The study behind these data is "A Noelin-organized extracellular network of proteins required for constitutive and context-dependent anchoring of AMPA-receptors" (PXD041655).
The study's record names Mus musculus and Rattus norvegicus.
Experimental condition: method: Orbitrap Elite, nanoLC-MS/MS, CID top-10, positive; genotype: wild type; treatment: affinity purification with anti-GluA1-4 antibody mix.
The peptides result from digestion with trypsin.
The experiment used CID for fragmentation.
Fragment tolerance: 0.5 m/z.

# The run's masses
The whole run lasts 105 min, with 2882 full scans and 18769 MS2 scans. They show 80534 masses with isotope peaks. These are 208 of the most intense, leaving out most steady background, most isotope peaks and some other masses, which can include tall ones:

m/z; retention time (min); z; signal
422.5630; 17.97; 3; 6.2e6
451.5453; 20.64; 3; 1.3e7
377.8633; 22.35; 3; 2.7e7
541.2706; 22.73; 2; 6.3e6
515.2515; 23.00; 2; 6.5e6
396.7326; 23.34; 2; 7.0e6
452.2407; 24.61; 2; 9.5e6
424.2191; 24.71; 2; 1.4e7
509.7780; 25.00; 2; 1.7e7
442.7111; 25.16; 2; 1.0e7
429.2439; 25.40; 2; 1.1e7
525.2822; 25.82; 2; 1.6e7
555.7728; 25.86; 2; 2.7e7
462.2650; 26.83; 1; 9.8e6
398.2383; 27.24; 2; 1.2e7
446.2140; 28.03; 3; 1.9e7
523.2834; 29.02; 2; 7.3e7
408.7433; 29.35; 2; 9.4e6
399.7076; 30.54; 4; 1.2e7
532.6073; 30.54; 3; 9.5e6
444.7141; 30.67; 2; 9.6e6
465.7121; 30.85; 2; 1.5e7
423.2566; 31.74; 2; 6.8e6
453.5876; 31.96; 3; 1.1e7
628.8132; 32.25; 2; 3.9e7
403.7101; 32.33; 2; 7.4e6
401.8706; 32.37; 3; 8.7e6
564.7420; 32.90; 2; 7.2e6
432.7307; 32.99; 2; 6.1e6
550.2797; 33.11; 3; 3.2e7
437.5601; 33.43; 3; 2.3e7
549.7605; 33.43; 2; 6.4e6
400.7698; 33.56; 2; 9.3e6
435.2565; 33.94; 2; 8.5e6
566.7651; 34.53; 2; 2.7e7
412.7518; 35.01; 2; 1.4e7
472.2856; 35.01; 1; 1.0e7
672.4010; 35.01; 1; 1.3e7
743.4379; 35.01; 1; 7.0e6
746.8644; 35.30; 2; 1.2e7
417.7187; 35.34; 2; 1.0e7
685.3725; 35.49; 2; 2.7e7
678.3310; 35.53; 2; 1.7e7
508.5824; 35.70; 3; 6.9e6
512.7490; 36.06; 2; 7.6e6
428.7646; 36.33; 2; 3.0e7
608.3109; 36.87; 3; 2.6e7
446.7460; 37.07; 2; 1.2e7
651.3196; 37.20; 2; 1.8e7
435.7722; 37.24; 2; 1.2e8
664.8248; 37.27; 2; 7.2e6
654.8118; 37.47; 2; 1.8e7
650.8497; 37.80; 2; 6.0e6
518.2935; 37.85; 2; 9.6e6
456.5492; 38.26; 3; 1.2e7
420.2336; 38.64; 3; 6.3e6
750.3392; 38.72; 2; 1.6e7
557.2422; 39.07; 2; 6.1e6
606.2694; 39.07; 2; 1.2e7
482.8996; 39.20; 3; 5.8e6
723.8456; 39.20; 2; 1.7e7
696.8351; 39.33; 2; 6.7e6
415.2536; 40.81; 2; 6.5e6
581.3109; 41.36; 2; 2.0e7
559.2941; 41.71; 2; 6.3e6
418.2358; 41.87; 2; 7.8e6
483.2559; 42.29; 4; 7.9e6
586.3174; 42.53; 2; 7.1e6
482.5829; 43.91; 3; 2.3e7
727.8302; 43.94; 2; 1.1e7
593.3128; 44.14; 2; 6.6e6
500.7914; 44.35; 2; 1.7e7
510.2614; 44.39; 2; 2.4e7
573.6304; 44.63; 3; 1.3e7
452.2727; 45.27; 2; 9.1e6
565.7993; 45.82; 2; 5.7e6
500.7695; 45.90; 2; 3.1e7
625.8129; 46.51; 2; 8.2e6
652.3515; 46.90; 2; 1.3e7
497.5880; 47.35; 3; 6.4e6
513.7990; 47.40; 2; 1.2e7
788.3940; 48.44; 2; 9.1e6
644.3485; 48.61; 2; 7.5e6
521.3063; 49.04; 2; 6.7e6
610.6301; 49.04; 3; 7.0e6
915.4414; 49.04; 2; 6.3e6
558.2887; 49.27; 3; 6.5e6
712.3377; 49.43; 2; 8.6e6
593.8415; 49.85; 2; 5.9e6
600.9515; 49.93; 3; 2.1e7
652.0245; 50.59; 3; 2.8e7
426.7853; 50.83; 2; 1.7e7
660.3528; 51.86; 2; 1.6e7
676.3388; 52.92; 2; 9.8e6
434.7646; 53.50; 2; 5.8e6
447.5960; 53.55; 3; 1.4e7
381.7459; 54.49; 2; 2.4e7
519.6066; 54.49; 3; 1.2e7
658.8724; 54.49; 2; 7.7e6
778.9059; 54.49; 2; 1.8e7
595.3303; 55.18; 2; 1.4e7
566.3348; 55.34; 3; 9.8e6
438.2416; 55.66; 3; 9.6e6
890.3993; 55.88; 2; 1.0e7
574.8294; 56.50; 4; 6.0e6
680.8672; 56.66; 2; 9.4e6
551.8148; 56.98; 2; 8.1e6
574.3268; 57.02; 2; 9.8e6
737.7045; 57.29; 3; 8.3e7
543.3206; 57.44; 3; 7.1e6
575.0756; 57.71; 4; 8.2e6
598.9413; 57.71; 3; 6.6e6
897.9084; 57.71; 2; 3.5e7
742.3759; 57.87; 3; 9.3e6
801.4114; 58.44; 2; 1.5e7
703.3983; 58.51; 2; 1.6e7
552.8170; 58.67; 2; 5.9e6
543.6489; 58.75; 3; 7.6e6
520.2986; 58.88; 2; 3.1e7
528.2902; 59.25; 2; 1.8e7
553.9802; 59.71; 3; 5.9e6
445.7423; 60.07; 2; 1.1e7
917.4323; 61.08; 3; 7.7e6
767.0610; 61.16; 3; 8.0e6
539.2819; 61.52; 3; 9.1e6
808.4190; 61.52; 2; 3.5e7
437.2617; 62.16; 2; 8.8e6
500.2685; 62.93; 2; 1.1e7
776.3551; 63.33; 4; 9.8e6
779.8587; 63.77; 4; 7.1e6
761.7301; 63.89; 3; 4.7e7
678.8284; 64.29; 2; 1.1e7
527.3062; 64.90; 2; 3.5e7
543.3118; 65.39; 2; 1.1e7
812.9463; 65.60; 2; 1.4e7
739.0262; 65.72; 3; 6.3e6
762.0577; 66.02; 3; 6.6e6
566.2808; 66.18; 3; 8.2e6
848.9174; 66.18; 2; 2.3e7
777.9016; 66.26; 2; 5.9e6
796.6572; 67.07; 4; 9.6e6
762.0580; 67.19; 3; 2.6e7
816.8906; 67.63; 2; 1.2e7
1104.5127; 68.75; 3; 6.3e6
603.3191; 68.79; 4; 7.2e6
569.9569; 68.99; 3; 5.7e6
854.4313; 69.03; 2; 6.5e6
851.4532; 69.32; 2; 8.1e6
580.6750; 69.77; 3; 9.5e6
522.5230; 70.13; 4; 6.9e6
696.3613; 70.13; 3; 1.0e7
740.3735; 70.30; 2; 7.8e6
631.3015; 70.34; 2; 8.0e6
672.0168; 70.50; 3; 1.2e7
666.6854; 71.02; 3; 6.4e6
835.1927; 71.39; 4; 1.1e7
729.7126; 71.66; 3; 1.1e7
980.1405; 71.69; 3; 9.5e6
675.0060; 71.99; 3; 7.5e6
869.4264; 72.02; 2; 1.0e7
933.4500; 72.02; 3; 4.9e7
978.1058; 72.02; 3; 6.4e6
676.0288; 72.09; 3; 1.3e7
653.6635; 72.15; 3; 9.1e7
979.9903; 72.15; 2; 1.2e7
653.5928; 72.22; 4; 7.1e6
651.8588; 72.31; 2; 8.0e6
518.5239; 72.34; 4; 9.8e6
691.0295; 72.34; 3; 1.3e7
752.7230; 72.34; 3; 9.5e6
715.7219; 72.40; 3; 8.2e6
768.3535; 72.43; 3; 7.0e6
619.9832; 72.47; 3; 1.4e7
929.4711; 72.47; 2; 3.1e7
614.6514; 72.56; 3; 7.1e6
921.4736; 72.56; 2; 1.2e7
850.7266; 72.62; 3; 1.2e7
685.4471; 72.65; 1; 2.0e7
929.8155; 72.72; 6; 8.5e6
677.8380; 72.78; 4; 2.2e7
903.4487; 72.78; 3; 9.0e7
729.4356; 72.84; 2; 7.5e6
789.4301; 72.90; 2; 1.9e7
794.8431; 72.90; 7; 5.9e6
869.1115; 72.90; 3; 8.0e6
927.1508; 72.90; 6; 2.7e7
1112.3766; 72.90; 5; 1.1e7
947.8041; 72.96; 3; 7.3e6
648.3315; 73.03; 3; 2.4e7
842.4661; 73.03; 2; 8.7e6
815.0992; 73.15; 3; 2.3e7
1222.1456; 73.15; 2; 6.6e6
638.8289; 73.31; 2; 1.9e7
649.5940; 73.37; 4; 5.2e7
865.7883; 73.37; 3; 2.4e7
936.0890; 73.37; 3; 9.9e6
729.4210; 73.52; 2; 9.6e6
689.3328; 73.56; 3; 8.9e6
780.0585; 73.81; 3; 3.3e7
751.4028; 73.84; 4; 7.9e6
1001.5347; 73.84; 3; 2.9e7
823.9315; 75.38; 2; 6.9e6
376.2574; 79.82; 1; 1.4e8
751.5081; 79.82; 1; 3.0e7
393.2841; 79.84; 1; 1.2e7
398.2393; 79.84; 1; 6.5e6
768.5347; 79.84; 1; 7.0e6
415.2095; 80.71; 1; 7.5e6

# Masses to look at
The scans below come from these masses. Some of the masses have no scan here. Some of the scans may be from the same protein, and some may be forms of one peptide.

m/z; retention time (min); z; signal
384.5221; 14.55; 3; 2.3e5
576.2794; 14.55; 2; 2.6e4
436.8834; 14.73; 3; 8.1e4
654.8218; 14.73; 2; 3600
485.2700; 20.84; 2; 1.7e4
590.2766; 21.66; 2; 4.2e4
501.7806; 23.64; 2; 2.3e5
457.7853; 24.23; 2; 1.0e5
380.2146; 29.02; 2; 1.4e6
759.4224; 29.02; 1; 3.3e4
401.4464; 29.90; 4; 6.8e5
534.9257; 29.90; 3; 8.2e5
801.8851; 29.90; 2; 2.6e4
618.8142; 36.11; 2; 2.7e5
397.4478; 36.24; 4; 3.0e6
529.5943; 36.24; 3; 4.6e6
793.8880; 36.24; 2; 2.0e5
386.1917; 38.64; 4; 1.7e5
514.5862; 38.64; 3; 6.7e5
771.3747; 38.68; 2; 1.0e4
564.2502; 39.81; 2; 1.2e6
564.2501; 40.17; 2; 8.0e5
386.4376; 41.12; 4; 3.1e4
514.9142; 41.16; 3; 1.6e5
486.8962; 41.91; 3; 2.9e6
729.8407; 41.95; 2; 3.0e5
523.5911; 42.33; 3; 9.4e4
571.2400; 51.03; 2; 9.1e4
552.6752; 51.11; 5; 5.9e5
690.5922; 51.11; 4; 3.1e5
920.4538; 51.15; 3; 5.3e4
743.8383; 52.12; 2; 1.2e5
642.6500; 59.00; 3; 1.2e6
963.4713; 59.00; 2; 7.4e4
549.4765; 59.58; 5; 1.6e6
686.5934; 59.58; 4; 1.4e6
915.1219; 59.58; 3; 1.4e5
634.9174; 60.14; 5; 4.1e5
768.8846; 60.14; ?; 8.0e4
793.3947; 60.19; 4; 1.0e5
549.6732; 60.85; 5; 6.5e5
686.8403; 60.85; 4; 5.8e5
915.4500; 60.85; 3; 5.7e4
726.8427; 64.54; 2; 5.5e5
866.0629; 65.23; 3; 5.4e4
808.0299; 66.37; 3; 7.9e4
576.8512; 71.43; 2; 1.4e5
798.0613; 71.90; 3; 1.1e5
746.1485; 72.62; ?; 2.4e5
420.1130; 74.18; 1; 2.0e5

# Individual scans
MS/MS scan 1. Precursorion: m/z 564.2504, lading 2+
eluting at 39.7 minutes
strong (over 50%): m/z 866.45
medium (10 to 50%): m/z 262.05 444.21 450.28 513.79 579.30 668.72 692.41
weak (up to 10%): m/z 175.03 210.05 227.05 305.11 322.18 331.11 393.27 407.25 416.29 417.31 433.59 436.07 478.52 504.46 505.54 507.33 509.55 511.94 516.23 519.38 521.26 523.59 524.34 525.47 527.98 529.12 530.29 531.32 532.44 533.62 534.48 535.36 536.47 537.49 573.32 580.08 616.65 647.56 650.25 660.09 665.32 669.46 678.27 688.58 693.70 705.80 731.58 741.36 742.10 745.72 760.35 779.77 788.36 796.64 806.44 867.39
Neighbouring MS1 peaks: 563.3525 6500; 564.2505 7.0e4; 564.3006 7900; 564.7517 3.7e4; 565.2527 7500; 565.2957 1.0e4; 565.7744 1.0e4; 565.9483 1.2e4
Peak annotations:
ion	m/z
y7	866.45
y6	692.41
y5	579.30
y4	450.28
y8²⁺	513.79
b2	262.05
b3	436.07
y2	322.18
b5	678.27
y7 M+1	867.39
b7-H2O	788.36
y3	393.27
a4	521.26
a5	650.25
b7	806.44
y1	175.03
Top candidate: TC[Carbamidomethyl]C[Propionamide]LEGAFR, 90%

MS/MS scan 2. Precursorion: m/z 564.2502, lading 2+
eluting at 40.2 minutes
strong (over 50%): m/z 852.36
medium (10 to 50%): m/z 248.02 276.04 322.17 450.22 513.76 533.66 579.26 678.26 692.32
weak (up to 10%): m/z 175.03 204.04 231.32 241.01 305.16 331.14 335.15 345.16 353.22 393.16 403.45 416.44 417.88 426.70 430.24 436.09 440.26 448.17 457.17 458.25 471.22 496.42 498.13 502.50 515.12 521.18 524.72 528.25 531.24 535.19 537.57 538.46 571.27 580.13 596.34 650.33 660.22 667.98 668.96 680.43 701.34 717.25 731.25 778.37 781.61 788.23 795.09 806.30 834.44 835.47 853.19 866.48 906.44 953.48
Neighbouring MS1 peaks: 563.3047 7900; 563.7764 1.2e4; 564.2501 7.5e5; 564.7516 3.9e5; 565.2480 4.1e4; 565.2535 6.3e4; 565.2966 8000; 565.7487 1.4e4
Same precursor as scan 1. A modification may sit on another residue here, which would move the fragments between the two sites. Shared peaks include that scan's b5, b7, y2, y3, y4, y5, y6 and y8²⁺.
Peak annotations:
ion	m/z
y7	852.36
y6	692.32
y4	450.22
y5	579.26
y8²⁺	513.76
b2	276.04
a2	248.02
b5	678.26
y2	322.17
b3	436.09
b5-H2O	660.22
y3	393.16
b7-H2O	788.23
b4-H2O	531.24
y7²⁺	426.70
y7 M+1	853.19
a4	521.18
y7-H2O	834.44
b7	806.30
y5 M+1	580.13
Top candidate: TC[Propionamide]C[Carbamidomethyl]LEGAFR, 90%

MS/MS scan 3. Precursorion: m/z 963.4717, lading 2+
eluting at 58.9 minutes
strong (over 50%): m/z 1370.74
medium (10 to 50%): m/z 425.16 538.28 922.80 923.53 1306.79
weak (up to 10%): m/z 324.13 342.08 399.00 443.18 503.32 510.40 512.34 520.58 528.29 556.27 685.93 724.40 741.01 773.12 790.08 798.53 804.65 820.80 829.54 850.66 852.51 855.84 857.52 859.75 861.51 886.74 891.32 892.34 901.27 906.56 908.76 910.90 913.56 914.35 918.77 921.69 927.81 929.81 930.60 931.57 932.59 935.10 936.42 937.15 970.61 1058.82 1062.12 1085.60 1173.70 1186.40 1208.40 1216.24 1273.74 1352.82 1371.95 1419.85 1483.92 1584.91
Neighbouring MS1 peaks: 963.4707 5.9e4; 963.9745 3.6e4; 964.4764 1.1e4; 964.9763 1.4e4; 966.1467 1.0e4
Peak annotations:
ion	m/z
y12	1370.74
b5-H2O	538.28
b4-H2O	425.16
b5	556.27
y15-H2O²⁺	852.51
b4	443.18
y13	1483.92
y15²⁺	861.51
y14	1584.91
y12-H2O	1352.82
a5	528.29
y11	1273.74
y8	970.61
b3-H2O	324.13
y12²⁺	685.93
y7	857.52
Top candidate: GFHTIPSTDISM[Oxidation]FTLSR, 99%

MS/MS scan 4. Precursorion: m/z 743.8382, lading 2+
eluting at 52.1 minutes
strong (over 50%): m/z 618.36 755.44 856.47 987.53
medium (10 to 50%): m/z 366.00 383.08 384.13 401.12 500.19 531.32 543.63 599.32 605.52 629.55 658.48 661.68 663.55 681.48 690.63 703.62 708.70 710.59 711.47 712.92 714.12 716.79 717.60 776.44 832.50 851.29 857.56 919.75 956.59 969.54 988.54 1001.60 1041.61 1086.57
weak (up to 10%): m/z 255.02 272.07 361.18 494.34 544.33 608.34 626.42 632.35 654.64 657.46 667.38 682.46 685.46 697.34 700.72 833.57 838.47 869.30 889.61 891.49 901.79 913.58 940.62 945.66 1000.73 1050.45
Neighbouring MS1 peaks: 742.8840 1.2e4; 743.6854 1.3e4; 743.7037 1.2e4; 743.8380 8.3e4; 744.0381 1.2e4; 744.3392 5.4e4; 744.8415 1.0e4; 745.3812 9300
Peak annotations:
ion	m/z
y8	987.53
y7	856.47
y6	755.44
y5	618.36
b3	401.12
b4	500.19
y4	531.32
y9	1086.57
b3-H2O	383.08
b7-H2O	851.29
y7 M+1	857.56
y8 M+1	988.54
y10²⁺	608.34
y7-H2O	838.47
b2	272.07
y8²⁺	494.34
y2	361.18
b7	869.30
b2-NH3	255.02
Top candidate: [Formyl]-NEEVMTHSGLWR, 85%

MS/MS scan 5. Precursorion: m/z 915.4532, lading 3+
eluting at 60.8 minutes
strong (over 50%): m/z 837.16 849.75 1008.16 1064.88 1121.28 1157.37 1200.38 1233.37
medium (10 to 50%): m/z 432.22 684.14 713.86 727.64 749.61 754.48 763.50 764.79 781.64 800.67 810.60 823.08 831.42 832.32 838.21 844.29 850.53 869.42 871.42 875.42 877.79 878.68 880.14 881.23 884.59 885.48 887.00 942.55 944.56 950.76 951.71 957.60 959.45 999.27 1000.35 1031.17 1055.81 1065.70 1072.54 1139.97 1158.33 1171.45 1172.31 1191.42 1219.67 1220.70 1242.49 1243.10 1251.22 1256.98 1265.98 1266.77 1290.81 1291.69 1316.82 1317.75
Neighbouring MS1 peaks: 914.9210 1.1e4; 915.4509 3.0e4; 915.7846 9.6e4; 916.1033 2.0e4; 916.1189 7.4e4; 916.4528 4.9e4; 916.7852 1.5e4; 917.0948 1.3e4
Peak annotations:
ion	m/z
b20²⁺	1157.37
b15²⁺	837.16
y17²⁺	1008.16
y21²⁺	1200.38
y18²⁺	1064.88
y19²⁺	1121.28
y14²⁺	849.75
b14²⁺	763.50
y22³⁺ or b8	844.29
y10	1219.67
b16-H2O²⁺	884.59
y22²⁺	1265.98
y10 M+1	1220.70
b22²⁺	1251.22
y7	831.42
b18²⁺	1031.17
y9	1072.54
y8	959.45
y11 or b23-H2O²⁺	1290.81
b17²⁺	957.60
y4	432.22
b12	1317.75
y20²⁺	1171.45
b14-H2O²⁺	754.48
y20³⁺	781.64
Top candidate: LTMGTLLNSDRDHAFLQFHN[Deamidated]STPK, 98%

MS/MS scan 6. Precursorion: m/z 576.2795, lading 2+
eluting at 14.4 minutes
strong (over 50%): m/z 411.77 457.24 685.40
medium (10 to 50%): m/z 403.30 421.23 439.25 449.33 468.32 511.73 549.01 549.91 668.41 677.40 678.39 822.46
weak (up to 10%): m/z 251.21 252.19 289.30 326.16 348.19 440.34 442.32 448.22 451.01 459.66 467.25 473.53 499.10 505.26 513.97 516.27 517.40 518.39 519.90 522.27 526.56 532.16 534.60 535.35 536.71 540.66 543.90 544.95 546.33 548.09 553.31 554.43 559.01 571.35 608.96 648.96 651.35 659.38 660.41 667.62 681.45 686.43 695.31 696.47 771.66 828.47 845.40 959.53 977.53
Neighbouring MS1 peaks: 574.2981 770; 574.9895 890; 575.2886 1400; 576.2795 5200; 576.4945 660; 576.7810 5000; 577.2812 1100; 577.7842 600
Peak annotations:
ion	m/z
y6	685.40
y4	457.24
y7²⁺	411.77
b6-H2O	677.40
b4-H2O	449.33
y7	822.46
y8²⁺	468.32
y6-NH3	668.41
b6-H2O M+1	678.39
y9²⁺	511.73
a4 or y4-H2O	439.25
a5 or y5-H2O	553.31
b4	467.25
y5	571.35
b6	695.31
b8-H2O	845.40
y6 M+1	686.43
y2	289.30
b9-H2O	959.53
b6 M+1	696.47
b9	977.53
Top candidate: ESLHNNPANR, 99%

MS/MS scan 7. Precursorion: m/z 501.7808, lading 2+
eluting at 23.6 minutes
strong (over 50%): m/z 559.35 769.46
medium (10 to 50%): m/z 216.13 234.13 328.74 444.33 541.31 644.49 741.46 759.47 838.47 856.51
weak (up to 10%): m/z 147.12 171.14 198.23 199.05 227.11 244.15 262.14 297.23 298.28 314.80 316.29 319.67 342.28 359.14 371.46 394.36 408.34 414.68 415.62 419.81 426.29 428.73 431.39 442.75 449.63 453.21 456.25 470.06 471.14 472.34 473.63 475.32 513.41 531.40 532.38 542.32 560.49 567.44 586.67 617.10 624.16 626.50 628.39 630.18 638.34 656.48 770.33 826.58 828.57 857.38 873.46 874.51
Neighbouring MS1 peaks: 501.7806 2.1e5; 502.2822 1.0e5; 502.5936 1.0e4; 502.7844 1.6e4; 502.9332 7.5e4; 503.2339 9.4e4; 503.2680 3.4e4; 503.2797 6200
Peak annotations:
ion	m/z
b7	769.46
b5	559.35
a7 or y7-H2O	741.46
b8	856.51
y2	234.13
y4	444.33
a2 or y2-H2O	216.13
b8-H2O	838.47
b6²⁺	328.74
y7	759.47
y6	644.49
b5-H2O	541.31
b4	472.34
b8²⁺	428.73
b3	359.14
y5	531.40
b2-NH3	227.11
b7 M+1	770.33
y5-H2O	513.41
y4-H2O	426.29
b2	244.15
y6-H2O	626.50
a6	628.39
y1	147.12
b5 M+1	560.49
y5 M+1	532.38
b6	656.48
b8 M+1	857.38
b3-NH3	342.28
b6-H2O	638.34
Top candidate: SRDLSPISK, 99%

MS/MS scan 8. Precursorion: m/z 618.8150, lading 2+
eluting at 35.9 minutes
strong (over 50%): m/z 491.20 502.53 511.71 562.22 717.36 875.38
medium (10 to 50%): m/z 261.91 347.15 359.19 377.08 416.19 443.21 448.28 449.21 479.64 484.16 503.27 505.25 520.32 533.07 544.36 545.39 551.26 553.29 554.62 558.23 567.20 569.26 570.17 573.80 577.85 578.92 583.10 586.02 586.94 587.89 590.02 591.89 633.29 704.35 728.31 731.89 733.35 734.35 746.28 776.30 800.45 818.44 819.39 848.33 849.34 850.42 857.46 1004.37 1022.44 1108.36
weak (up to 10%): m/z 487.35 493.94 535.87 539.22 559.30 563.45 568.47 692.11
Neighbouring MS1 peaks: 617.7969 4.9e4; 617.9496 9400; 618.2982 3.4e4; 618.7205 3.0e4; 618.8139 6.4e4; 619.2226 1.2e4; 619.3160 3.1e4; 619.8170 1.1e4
Peak annotations:
ion	m/z
y8	875.38
y6	717.36
y4	491.20
y9²⁺	511.71
y10²⁺	562.22
y9	1022.44
b6	633.29
y7	818.44
y3	377.08
y8-H2O	857.46
y6²⁺ or y3-H2O	359.19
b5	520.32
Top candidate: LTM[Oxidation]GTLLNSDR, 99%

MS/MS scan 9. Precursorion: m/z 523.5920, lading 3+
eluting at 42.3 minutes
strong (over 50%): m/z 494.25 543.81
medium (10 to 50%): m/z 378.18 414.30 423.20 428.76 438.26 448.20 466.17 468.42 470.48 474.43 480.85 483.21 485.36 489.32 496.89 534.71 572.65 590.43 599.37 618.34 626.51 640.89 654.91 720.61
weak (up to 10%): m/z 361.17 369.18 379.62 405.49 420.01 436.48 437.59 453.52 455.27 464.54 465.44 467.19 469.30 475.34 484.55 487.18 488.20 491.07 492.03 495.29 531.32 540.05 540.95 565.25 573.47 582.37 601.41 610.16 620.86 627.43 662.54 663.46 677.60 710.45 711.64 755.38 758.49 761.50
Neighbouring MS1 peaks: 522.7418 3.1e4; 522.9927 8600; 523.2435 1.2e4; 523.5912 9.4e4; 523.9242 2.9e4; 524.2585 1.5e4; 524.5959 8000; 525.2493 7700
Relative to scan 4, the neutral mass is about 82.09 Da heavier. Shared peaks include scan 4's y2, y4, y5, y6 and y8²⁺. Moved by the same mass: that scan's b3 to 483.21 (b4 here), b4 to 582.37 (b5 here).
Peak annotations:
ion	m/z
y8²⁺	494.25
y9²⁺	543.81
y10²⁺	599.37
y5	618.34
y7²⁺	428.76
b4	483.21
y3	474.43
y6²⁺	378.18
b5	582.37
y4	531.32
y6	755.38
y2	361.17
Top candidate: KNEE[Dehydrated]VMTHSGLWR, 70%; KNE[Dehydrated]EVMTHSGLWR, 15%
Localization is not certain.

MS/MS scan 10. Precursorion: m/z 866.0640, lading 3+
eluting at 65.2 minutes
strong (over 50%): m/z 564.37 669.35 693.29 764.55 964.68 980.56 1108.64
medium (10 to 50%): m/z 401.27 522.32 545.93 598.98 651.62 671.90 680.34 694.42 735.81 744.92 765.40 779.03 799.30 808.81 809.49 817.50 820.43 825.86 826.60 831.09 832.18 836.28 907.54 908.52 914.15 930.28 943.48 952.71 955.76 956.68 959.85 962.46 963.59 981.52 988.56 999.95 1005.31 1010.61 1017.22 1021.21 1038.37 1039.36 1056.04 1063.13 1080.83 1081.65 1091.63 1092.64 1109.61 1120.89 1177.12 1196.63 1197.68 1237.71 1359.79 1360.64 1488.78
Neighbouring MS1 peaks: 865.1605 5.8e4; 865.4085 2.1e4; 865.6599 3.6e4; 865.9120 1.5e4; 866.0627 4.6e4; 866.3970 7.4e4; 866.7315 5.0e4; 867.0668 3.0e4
Peak annotations:
ion	m/z
y8	980.56
y5	693.29
b5	669.35
y16²⁺	964.68
y6	764.55
y9	1108.64
y4	564.37
b17²⁺	1017.22
b10²⁺	598.98
y8 M+1	981.52
b10	1196.63
y9-NH3	1091.63
y9 M+1	1109.61
y17²⁺	1038.37
b10 M+1	1197.68
y6 M+1	765.40
y10	1237.71
b11²⁺	680.34
b16²⁺	952.71
b12²⁺	744.92
b11	1359.79
b16-H2O²⁺	943.48
b11 M+1	1360.64
b9	1081.65
b8	1010.61
y5 M+1	694.42
y3	401.27
y9-NH3 M+1	1092.64
b12	1488.78
b4	522.32
Top candidate: K[Formyl]IDHFPEDADYEQDTAEYLLR, 80%; [Formyl]-KIDHFPEDADYEQDTAEYLLR, 10%
Localization is not certain.

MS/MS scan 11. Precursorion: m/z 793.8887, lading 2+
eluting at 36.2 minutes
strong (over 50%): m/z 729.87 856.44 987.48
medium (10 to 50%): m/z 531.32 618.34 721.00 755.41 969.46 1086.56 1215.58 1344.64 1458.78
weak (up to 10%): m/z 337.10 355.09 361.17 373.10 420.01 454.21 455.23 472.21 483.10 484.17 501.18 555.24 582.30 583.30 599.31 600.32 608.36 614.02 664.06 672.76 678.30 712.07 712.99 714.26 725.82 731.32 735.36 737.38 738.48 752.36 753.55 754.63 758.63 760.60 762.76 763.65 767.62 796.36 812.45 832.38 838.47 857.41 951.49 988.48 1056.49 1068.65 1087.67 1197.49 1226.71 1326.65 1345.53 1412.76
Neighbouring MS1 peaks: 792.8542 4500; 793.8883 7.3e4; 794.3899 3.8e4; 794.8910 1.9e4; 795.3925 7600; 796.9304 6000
Relative to scan 4, this peptide measures about 100.10 Da heavier. The peaks in common include scan 4's y2, y4, y5, y6, y7, y8, y9 and y10²⁺. Moved by the same mass: scan 4's b3 to 501.18 (b4 here), b4 to 600.32 (b5 here), b7 to 969.46 (b8 here).
Peak annotations:
ion	m/z
y8	987.48
y7	856.44
y12²⁺	729.87
y6	755.41
y9	1086.56
y5	618.34
y10	1215.58
y11	1344.64
b8	969.46
y12-H2O²⁺	721.00
y4	531.32
y12	1458.78
b5	600.32
y8 M+1	988.48
y7-H2O	838.47
b9	1056.49
b5-NH3	583.30
b5-H2O	582.30
y7 M+1	857.41
y11-H2O	1326.65
b7	832.38
b11	1226.71
b3-NH3	355.09
b6	731.32
b8-H2O	951.49
y2	361.17
b12	1412.76
y10²⁺	608.36
y6-H2O	737.38
y10-H2O	1197.49
b4	501.18
y9 M+1	1087.67
b6-NH3	714.26
y11 M+1	1345.53
Top candidate: KNEEVMTHSGLWR, 99%

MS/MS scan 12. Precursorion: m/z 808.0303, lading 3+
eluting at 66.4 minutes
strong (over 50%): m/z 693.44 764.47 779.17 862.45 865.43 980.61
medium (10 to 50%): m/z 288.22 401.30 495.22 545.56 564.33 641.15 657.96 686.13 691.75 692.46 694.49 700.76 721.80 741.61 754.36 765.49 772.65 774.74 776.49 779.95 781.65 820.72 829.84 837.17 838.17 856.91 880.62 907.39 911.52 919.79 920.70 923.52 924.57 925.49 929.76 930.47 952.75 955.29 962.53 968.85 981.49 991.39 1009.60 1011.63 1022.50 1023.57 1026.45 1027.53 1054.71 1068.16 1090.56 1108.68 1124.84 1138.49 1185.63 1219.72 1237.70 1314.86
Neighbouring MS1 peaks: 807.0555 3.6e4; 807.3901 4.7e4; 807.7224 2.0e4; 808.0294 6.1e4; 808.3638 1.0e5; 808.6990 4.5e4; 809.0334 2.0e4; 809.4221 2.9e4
Peak annotations:
ion	m/z
y6	764.47
b13²⁺	779.17
y7 or b15²⁺	865.43
y5	693.44
y8	980.61
y4	564.33
b11²⁺	657.96
b12²⁺	721.80
b9	1022.50
b18²⁺	1068.16
b17²⁺	1011.63
y9	1108.68
b10	1185.63
b19²⁺	1124.84
y6 M+1	765.49
y8-H2O	962.53
b8	907.39
y11²⁺	700.76
y5 M+1	694.49
b9 M+1	1023.57
b14²⁺	829.84
y3	401.30
y10	1237.70
y2	288.22
y8 M+1	981.49
b4-H2O	495.22
y9-H2O	1090.56
Top candidate: IDHFPED[Dehydrated]ADYEQDTAEYLLR, 35%; IDHFPEDAD[Dehydrated]YEQDTAEYLLR, 35%; ID[Dehydrated]HFPEDADYEQDTAEYLLR, 10%
Localization is not certain.

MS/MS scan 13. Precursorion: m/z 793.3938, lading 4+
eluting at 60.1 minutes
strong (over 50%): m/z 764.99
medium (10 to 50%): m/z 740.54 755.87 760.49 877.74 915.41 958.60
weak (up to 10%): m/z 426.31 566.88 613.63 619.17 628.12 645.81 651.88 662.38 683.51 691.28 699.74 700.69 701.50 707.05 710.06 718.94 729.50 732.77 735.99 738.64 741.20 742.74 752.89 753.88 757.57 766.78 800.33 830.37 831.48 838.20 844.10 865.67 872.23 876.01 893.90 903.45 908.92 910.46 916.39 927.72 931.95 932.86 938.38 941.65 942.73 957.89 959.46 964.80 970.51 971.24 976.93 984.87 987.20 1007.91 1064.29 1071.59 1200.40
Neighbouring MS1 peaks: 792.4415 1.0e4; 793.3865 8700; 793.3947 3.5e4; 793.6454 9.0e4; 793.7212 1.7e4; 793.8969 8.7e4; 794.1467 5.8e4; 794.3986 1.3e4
Peak annotations:
ion	m/z
y24³⁺	915.41
y23³⁺	877.74
y8	958.60
y7 or b8	830.37
y22³⁺	844.10
y25³⁺	957.89
y26³⁺	987.20
y6	683.51
y8 M+1	959.46
y9	1071.59
Top candidate: DPSKLTMGTLLNSDRDHAFLQFHNSTPK, 99%

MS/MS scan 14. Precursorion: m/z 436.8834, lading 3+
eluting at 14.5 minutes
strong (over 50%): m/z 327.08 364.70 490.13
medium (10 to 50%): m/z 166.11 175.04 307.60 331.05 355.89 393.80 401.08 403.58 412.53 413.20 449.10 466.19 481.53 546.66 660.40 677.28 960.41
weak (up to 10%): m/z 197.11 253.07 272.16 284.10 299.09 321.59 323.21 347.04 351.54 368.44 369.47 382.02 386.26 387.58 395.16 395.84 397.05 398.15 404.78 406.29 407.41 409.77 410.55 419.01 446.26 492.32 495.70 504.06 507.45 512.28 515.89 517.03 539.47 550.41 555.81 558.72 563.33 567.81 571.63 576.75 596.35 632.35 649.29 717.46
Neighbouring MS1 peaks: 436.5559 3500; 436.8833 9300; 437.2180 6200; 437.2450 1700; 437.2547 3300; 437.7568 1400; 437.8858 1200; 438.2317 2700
Peak annotations:
ion	m/z
y8³⁺ or b9³⁺	327.08
y8²⁺ or b9²⁺	490.13
y6²⁺	364.70
y2²⁺	166.11
y2	331.05
y5²⁺	307.60
y9²⁺	546.66
b4-H2O	449.10
b6-H2O	677.28
b9-H2O	960.41
y1	175.04
b5-H2O	563.33
b10-H2O²⁺	558.72
y3	446.26
b10²⁺	567.81
Top candidate: ESLHNNPAN[Deamidated]RR, 99%

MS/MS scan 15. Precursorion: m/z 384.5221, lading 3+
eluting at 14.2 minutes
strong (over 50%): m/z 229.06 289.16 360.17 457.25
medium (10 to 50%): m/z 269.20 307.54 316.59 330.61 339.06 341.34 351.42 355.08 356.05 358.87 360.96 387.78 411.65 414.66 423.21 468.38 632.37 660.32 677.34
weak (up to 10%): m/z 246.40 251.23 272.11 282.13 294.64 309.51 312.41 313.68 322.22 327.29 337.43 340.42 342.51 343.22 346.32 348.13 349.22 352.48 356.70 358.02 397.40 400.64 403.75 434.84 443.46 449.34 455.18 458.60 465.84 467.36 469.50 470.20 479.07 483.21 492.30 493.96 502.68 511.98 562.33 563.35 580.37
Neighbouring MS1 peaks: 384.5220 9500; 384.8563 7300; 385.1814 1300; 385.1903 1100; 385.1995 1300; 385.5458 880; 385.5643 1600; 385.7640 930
The same neutral mass as scan 6, in a different charge state and at about the same time. Shared peaks include scan 6's b4, y2, y4, y7²⁺, y8²⁺ and y9²⁺.
Peak annotations:
ion	m/z
y4	457.25
y2	289.16
y3	360.17
b8-H2O²⁺	423.21
b7-H2O²⁺	387.78
y8²⁺	468.38
y7²⁺	411.65
y9²⁺	511.98
b4	467.36
Top candidate: ESLHNNPANR, 99%

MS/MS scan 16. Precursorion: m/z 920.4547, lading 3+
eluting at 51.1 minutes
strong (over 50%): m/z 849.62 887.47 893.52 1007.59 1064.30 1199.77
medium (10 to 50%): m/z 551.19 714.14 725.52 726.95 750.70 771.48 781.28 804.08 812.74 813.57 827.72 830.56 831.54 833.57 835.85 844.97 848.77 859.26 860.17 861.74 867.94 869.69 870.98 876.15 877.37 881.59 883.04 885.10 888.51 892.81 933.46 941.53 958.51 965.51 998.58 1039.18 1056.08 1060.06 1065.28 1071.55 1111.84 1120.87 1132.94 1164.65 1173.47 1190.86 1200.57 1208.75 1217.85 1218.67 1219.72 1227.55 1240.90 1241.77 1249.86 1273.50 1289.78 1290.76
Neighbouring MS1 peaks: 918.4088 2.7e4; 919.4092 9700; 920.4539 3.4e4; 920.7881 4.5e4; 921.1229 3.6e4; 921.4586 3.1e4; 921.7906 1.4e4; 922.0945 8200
Compared with scan 5, this peptide measures about 15.00 Da heavier. The peaks in common include scan 5's y14²⁺ and y19²⁺. Shifted by that mass, divided by the ion's charge: that scan's b15²⁺ to 844.97, b17²⁺ to 965.51, b20²⁺ to 1164.65, y22²⁺ to 1273.50.
Peak annotations:
ion	m/z
y21²⁺	1199.77
y17²⁺	1007.59
y14²⁺	849.62
y18²⁺	1064.30
y23³⁺	883.04
b22-H2O²⁺	1249.86
y10 or b11	1218.67
y9	1071.55
y13²⁺ or b14²⁺	771.48
y12²⁺	714.14
b15²⁺	844.97
b17²⁺	965.51
y7	830.56
y19²⁺	1120.87
y22²⁺	1273.50
y8	958.51
b18²⁺	1039.18
y8-NH3 or y16-H2O²⁺	941.53
y11	1289.78
b20²⁺	1164.65
y11 M+1	1290.76
Top candidate: LTM[Oxidation]GTLLNSDRDHAFLQFHNSTPK, 99%

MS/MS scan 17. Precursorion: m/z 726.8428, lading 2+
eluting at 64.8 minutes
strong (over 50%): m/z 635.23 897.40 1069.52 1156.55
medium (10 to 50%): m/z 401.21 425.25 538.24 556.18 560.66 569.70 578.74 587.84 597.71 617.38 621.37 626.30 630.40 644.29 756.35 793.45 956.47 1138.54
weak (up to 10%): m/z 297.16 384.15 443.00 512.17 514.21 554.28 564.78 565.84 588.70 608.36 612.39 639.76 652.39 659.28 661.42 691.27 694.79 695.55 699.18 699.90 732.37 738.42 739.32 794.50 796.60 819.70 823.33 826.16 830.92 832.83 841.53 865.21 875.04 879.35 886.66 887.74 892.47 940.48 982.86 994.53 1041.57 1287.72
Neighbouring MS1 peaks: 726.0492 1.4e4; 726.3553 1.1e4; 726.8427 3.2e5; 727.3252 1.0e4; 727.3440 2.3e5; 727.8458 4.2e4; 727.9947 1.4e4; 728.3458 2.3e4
Relative to scan 3, this peptide measures about 473.26 Da lighter. Shared peaks include scan 3's b5. Moved by the same mass: that scan's y7 to 384.15 (y3 here), y12 to 897.40 (y8 here).
Peak annotations:
ion	m/z
y8	897.40
b6-H2O or b12-H2O²⁺	635.23
b10	1069.52
b11	1156.55
b11²⁺	578.74
b5	556.18
b12²⁺	644.29
b5-H2O	538.24
b11-H2O	1138.54
b9	956.47
b4-H2O	425.25
y5	612.39
b12	1287.72
b8-H2O	823.33
y2	297.16
b8	841.53
y3	384.15
y8-H2O	879.35
a10	1041.57
Top candidate: GFHTIPSTDISMF, 99%

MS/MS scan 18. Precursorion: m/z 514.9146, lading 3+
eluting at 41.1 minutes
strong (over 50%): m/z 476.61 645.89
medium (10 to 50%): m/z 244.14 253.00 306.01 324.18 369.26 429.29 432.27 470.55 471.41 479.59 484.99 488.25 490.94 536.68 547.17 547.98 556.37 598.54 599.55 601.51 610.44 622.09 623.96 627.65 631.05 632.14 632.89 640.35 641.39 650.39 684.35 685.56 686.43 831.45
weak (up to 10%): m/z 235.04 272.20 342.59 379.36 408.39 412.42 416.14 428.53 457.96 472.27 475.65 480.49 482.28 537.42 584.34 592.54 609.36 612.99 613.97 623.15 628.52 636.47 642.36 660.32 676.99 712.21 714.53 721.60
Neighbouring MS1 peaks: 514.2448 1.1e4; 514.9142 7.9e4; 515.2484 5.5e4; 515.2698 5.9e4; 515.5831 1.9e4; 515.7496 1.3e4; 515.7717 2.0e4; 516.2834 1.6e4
Relative to scan 5, the neutral mass is about 1201.62 Da lighter. Shared peaks include scan 5's y4 and y7. Shifted by that mass, divided by the ion's charge: that scan's b22²⁺ to 650.39 (b11²⁺ here).
Peak annotations:
ion	m/z
y11²⁺	645.89
y12³⁺	476.61
y10²⁺	610.44
b2	253.00
b11-H2O²⁺	641.39
b4 or y8-H2O²⁺	471.41
y5	547.17
y6	684.35
b9²⁺ or a5	556.37
y7	831.45
y4	432.27
b11²⁺	650.39
b3	324.18
y2	244.14
y5 M+1	547.98
y12²⁺	714.53
b6	712.21
y6²⁺	342.59
b5	584.34
y7²⁺	416.14
Top candidate: DHAFLQFHN[Deamidated]STPK, 99%

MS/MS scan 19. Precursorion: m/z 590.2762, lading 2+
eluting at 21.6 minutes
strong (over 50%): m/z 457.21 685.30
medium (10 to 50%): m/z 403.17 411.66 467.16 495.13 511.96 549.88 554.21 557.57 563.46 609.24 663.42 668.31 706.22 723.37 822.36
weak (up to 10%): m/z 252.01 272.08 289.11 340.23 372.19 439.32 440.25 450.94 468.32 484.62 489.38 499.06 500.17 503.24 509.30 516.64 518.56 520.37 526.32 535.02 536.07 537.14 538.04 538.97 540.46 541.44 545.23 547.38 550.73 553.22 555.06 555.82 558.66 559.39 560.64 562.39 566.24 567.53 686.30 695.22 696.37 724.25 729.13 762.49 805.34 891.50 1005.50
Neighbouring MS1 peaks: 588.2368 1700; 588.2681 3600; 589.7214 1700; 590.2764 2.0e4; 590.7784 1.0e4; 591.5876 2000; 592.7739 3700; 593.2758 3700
Relative to scan 15, the neutral mass is about 27.99 Da heavier. Recurring here: that scan's y2, y4, y7²⁺ and y9²⁺. Moved by the same mass: scan 15's b4 to 495.13.
Peak annotations:
ion	m/z
y6	685.30
y4	457.21
y7²⁺	411.66
y7	822.36
b4	495.13
b6	723.37
y9²⁺	511.96
y5-NH3	554.21
y6-NH3	668.31
b5	609.24
a4	467.16
b6-NH3	706.22
y4-NH3	440.25
y2	289.11
b8	891.50
y6 M+1	686.30
y5-H2O	553.22
b6 M+1	724.25
y7-NH3	805.34
y5-NH3 M+1	555.06
y2-NH3	272.08
Top candidate: [Formyl]-ESLHNNPANR, 80%; ES[Formyl]LHNNPANR, 5%
Localization is not certain.

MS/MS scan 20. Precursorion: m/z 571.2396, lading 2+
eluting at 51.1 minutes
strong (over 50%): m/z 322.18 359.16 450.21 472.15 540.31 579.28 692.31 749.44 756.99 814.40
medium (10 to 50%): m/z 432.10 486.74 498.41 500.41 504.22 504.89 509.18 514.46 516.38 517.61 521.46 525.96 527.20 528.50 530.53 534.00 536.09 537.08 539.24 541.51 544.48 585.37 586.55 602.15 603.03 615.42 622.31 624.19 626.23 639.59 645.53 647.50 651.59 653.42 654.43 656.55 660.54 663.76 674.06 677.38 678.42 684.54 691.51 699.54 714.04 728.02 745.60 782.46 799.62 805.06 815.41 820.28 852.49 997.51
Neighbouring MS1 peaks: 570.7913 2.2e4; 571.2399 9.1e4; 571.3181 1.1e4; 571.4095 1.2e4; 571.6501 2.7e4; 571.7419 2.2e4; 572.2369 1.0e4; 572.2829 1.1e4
Against scan 1, the neutral mass is about 13.98 Da heavier. Recurring here: that scan's y2, y4, y5 and y6. Moved by the same mass: that scan's b7 to 820.28.
Peak annotations:
ion	m/z
y4	450.21
y2	322.18
y5	579.28
y6	692.31
b7	820.28
y7	852.49
b3-H2O	432.10
Top candidate: [Formyl]-TC[Carbamidomethyl]C[Carbamidomethyl]LEGAFR, 85%

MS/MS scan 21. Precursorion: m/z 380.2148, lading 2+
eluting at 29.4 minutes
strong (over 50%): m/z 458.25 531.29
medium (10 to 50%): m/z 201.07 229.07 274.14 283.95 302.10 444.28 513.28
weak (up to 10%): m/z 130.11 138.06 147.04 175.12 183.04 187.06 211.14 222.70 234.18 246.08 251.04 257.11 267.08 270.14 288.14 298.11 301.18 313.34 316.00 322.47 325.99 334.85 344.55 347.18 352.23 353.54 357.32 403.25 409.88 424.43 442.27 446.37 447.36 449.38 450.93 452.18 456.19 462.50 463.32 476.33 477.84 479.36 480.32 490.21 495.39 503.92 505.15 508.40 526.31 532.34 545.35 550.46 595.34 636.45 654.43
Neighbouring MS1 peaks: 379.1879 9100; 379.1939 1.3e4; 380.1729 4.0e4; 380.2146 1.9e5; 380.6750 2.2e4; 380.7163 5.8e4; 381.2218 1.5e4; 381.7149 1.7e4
Relative to scan 7, this peptide measures about 243.13 Da lighter. The peaks in common include scan 7's y2, y4 and y5. Moved by the same mass: scan 7's b4 to 229.07 (b2 here), b5 to 316.00 (b3 here).
Peak annotations:
ion	m/z
y5	531.29
a2	201.07
b2	229.07
y4	444.28
y5-H2O	513.28
b3	316.00
b3-H2O	298.11
y5-H2O²⁺	257.11
y2	234.18
b2-H2O	211.14
y5 M+1	532.34
Top candidate: DLSPISK, 99%

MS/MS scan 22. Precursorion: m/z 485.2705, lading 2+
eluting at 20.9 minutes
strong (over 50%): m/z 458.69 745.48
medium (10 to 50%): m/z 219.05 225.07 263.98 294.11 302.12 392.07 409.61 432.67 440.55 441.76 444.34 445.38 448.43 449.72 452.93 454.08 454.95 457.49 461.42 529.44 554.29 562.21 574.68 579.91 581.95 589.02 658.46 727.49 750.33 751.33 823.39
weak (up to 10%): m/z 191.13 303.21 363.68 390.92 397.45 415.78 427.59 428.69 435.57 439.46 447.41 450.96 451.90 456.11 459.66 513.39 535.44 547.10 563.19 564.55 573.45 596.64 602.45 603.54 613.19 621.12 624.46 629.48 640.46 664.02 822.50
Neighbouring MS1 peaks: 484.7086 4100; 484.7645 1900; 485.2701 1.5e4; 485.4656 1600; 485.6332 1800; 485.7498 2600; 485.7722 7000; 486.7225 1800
Peak annotations:
ion	m/z
y6	745.48
b2	225.07
y5	658.46
y7²⁺	441.76
b3-H2O	294.11
b5	554.29
y6-H2O	727.49
b7	823.39
y4	529.44
y2	303.21
y5-H2O	640.46
Top candidate: SHSELLK[Formyl]K, 85%

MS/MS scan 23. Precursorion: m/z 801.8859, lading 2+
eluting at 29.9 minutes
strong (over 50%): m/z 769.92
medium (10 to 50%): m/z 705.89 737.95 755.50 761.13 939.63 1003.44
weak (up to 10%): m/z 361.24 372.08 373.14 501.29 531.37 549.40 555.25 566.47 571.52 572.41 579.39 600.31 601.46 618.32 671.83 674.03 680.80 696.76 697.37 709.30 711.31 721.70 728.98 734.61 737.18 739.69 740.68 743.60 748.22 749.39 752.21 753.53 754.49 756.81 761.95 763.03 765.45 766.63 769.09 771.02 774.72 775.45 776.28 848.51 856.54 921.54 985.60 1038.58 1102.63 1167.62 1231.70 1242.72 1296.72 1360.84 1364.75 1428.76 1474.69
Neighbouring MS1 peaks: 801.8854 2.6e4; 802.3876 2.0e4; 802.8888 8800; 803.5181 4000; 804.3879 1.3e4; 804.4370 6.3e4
Compared with scan 11, this peptide measures about 15.99 Da heavier. Shared peaks include scan 11's b4, b5, y2, y4, y5, y6 and y7. Moved by the same mass: scan 11's b7 to 848.51, b11 to 1242.72, b12 to 1428.76, y8 to 1003.44, y9 to 1102.63.
Peak annotations:
ion	m/z
y8	1003.44
y12²⁺	737.95
b12-H2O²⁺	705.89
y6	755.50
y5	618.32
y12-H2O²⁺	728.98
y7	856.54
y9	1102.63
y10	1231.70
b12	1428.76
b5	600.31
y4	531.37
b4	501.29
a5	572.41
y2	361.24
b11	1242.72
b7	848.51
Top candidate: KNEEVM[Oxidation]THSGLWR, 99%

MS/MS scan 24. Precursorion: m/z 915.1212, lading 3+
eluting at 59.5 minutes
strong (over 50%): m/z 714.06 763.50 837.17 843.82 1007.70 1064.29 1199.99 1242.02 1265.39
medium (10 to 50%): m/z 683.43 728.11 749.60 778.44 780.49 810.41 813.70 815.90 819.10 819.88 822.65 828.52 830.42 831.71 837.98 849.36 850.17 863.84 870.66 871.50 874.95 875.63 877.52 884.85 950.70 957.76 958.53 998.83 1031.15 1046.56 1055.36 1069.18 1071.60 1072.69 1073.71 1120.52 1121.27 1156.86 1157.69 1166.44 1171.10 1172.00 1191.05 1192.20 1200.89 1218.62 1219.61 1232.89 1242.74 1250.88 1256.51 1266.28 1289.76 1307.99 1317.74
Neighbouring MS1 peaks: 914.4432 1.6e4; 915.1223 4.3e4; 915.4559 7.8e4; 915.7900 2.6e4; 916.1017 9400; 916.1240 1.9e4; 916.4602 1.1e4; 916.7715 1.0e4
Relative to scan 5, this peptide measures about 1.00 Da lighter. Recurring here: scan 5's b12, b14²⁺, b15²⁺, b17²⁺, b18²⁺, b22²⁺, y17²⁺ and y20²⁺.
Peak annotations:
ion	m/z
y18²⁺	1064.29
y17²⁺	1007.70
b14²⁺	763.50
b15²⁺	837.17
b21²⁺ or y21²⁺	1199.99
y22³⁺	843.82
y12²⁺	714.06
y22²⁺	1265.39
y7	830.42
y8	958.53
y9	1071.60
b20²⁺	1156.86
b17²⁺	957.76
y10	1218.62
b12	1317.74
y10 M+1	1219.61
y6	683.43
b18²⁺	1031.15
b22²⁺	1250.88
y19²⁺	1120.52
b10	1046.56
y9 M+1	1072.69
y20²⁺	1171.10
b13²⁺	728.11
y16²⁺	950.70
y11	1289.76
Top candidate: LTMGTLLNSDRDHAFLQFHNSTPK, 99%

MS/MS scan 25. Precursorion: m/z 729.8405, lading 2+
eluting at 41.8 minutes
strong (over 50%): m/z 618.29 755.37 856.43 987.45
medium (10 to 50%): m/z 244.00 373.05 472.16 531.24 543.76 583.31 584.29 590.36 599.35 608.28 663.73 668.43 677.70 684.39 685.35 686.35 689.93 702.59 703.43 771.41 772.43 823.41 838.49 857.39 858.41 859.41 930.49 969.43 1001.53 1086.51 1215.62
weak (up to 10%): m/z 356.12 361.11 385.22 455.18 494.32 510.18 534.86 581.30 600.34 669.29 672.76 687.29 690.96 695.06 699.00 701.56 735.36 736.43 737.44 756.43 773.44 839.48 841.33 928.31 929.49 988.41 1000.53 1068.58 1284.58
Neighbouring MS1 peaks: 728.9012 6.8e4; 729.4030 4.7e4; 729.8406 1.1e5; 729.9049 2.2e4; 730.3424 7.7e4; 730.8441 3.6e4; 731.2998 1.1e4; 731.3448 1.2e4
Against scan 4, this peptide measures about 28.00 Da lighter. The peaks in common include that scan's y4, y5, y6, y7, y8, y8²⁺, y9 and y10²⁺. Moved by the same mass: that scan's b2 to 244.00, b3 to 373.05, b4 to 472.16, b7 to 841.33.
Peak annotations:
ion	m/z
y8	987.45
y7	856.43
y6	755.37
y5	618.29
y9	1086.51
y10-H2O²⁺	599.35
y10²⁺	608.28
b3	373.05
y4	531.24
b4	472.16
y10	1215.62
y7 M+1	857.39
b2	244.00
y8-H2O	969.43
y9²⁺	543.76
b4-NH3	455.18
b7	841.33
y11²⁺	672.76
y2	361.11
b8	928.31
b3-NH3	356.12
y6 M+1	756.43
b11	1284.58
y9-H2O²⁺	534.86
y8²⁺	494.32
y8 M+1	988.41
y9-H2O	1068.58
Top candidate: NEEVMTHSGLWR, 99%

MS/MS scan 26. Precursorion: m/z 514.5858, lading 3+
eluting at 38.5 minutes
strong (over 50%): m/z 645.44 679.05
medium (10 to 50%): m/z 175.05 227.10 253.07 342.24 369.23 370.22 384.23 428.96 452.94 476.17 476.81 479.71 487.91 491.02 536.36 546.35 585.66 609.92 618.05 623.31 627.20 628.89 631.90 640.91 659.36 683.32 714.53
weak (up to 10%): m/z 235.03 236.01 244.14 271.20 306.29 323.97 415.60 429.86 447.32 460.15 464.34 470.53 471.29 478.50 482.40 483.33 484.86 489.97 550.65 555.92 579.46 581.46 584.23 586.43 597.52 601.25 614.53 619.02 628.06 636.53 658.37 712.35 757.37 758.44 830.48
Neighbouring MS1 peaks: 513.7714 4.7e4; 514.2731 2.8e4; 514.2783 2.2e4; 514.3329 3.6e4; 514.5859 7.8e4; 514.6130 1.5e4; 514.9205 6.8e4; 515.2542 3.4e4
Relative to scan 18, this peptide measures about 0.99 Da lighter. Shared peaks include that scan's b2, b3, b5, b6, y2, y6²⁺, y11²⁺ and y12³⁺.
Peak annotations:
ion	m/z
y11²⁺	645.44
y10²⁺	609.92
y12³⁺	476.17
b2	253.07
y6	683.32
y5	546.35
y8²⁺	479.71
y9²⁺	536.36
y6²⁺	342.24
y7	830.48
b2-H2O	235.03
b3	323.97
b6	712.35
y7²⁺	415.60
b5	584.23
y2	244.14
b9²⁺	555.92
Top candidate: DHAFLQFHNSTPK, 99%

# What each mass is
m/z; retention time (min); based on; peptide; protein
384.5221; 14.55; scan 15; ESLHNNPANR; Cacng3
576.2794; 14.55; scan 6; ESLHNNPANR; Cacng3
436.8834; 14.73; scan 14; ESLHNNPAN[Deamidated]RR; Cacng3
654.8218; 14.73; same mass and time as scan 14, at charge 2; ESLHNNPAN[Deamidated]RR; Cacng3
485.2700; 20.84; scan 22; SHSELLK[Formyl]K; Cacng3 (or a close relative)
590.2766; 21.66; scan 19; [Formyl]-ESLHNNPANR (site uncertain); Cacng3
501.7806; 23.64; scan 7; SRDLSPISK; Cacng3
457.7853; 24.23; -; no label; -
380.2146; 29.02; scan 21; DLSPISK; Cacng3
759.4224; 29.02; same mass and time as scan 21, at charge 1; DLSPISK; Cacng3
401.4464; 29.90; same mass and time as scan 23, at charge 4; KNEEVM[Oxidation]THSGLWR; Cacng3 (or a close relative)
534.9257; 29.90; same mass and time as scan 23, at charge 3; KNEEVM[Oxidation]THSGLWR; Cacng3 (or a close relative)
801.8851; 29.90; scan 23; KNEEVM[Oxidation]THSGLWR; Cacng3 (or a close relative)
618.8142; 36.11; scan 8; LTM[Oxidation]GTLLNSDR; Cacng3
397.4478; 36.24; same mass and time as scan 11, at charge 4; KNEEVMTHSGLWR; Cacng3 (or a close relative)
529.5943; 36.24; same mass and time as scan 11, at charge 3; KNEEVMTHSGLWR; Cacng3 (or a close relative)
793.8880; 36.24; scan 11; KNEEVMTHSGLWR; Cacng3 (or a close relative)
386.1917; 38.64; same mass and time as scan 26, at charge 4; DHAFLQFHNSTPK; Cacng3
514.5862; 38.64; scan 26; DHAFLQFHNSTPK; Cacng3
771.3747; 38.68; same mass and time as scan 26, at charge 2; DHAFLQFHNSTPK; Cacng3
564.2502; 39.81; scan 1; TC[Carbamidomethyl]C[Propionamide]LEGAFR; Cacng3
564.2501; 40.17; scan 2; TC[Propionamide]C[Carbamidomethyl]LEGAFR; Cacng3
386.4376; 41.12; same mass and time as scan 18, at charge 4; DHAFLQFHN[Deamidated]STPK; Cacng3
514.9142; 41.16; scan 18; DHAFLQFHN[Deamidated]STPK; Cacng3
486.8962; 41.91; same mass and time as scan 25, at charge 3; NEEVMTHSGLWR; Cacng3 (or a close relative)
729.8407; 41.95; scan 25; NEEVMTHSGLWR; Cacng3 (or a close relative)
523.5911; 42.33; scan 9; KNEE[Dehydrated]VMTHSGLWR (site uncertain); Cacng3 (or a close relative)
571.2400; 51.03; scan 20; [Formyl]-TC[Carbamidomethyl]C[Carbamidomethyl]LEGAFR; Cacng3
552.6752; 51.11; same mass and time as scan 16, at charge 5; LTM[Oxidation]GTLLNSDRDHAFLQFHNSTPK; Cacng3
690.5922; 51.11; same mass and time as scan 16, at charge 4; LTM[Oxidation]GTLLNSDRDHAFLQFHNSTPK; Cacng3
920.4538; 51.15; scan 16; LTM[Oxidation]GTLLNSDRDHAFLQFHNSTPK; Cacng3
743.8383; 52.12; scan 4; [Formyl]-NEEVMTHSGLWR; Cacng3 (or a close relative)
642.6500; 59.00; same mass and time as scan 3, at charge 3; GFHTIPSTDISM[Oxidation]FTLSR; Cacng3
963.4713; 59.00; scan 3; GFHTIPSTDISM[Oxidation]FTLSR; Cacng3
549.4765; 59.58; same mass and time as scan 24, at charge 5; LTMGTLLNSDRDHAFLQFHNSTPK; Cacng3
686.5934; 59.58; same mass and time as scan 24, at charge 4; LTMGTLLNSDRDHAFLQFHNSTPK; Cacng3
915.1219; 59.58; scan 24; LTMGTLLNSDRDHAFLQFHNSTPK; Cacng3
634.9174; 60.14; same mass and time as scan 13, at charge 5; DPSKLTMGTLLNSDRDHAFLQFHNSTPK; Cacng3
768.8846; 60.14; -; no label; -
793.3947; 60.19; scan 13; DPSKLTMGTLLNSDRDHAFLQFHNSTPK; Cacng3
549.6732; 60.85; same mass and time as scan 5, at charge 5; LTMGTLLNSDRDHAFLQFHN[Deamidated]STPK; Cacng3
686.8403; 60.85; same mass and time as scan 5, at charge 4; LTMGTLLNSDRDHAFLQFHN[Deamidated]STPK; Cacng3
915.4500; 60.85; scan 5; LTMGTLLNSDRDHAFLQFHN[Deamidated]STPK; Cacng3
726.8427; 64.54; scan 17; GFHTIPSTDISMF; Cacng3
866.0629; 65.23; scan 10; K[Formyl]IDHFPEDADYEQDTAEYLLR (site uncertain); Cacng3
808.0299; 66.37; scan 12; IDHFPED[Dehydrated]ADYEQDTAEYLLR (only a guess); Cacng3, if the peptide is right
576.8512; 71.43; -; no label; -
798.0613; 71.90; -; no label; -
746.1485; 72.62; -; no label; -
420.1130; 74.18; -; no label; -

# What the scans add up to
- Scans 1, 2, 3, 4, 5, 6, 7, 8, 9, 10, 11, 13, 14, 15, 16, 17, 18, 19, 20, 21, 22, 23, 24, 25 and 26: 15 peptides of Voltage-dependent calcium channel gamma-3 subunit (Cacng3, Q9JJV5). These scans cover residues 53-74, 79-99, 211-218, 244-297 and 301-311 of its 315 residues. 3 of the peptides could also come from a close relative. Scan 12 may belong here too.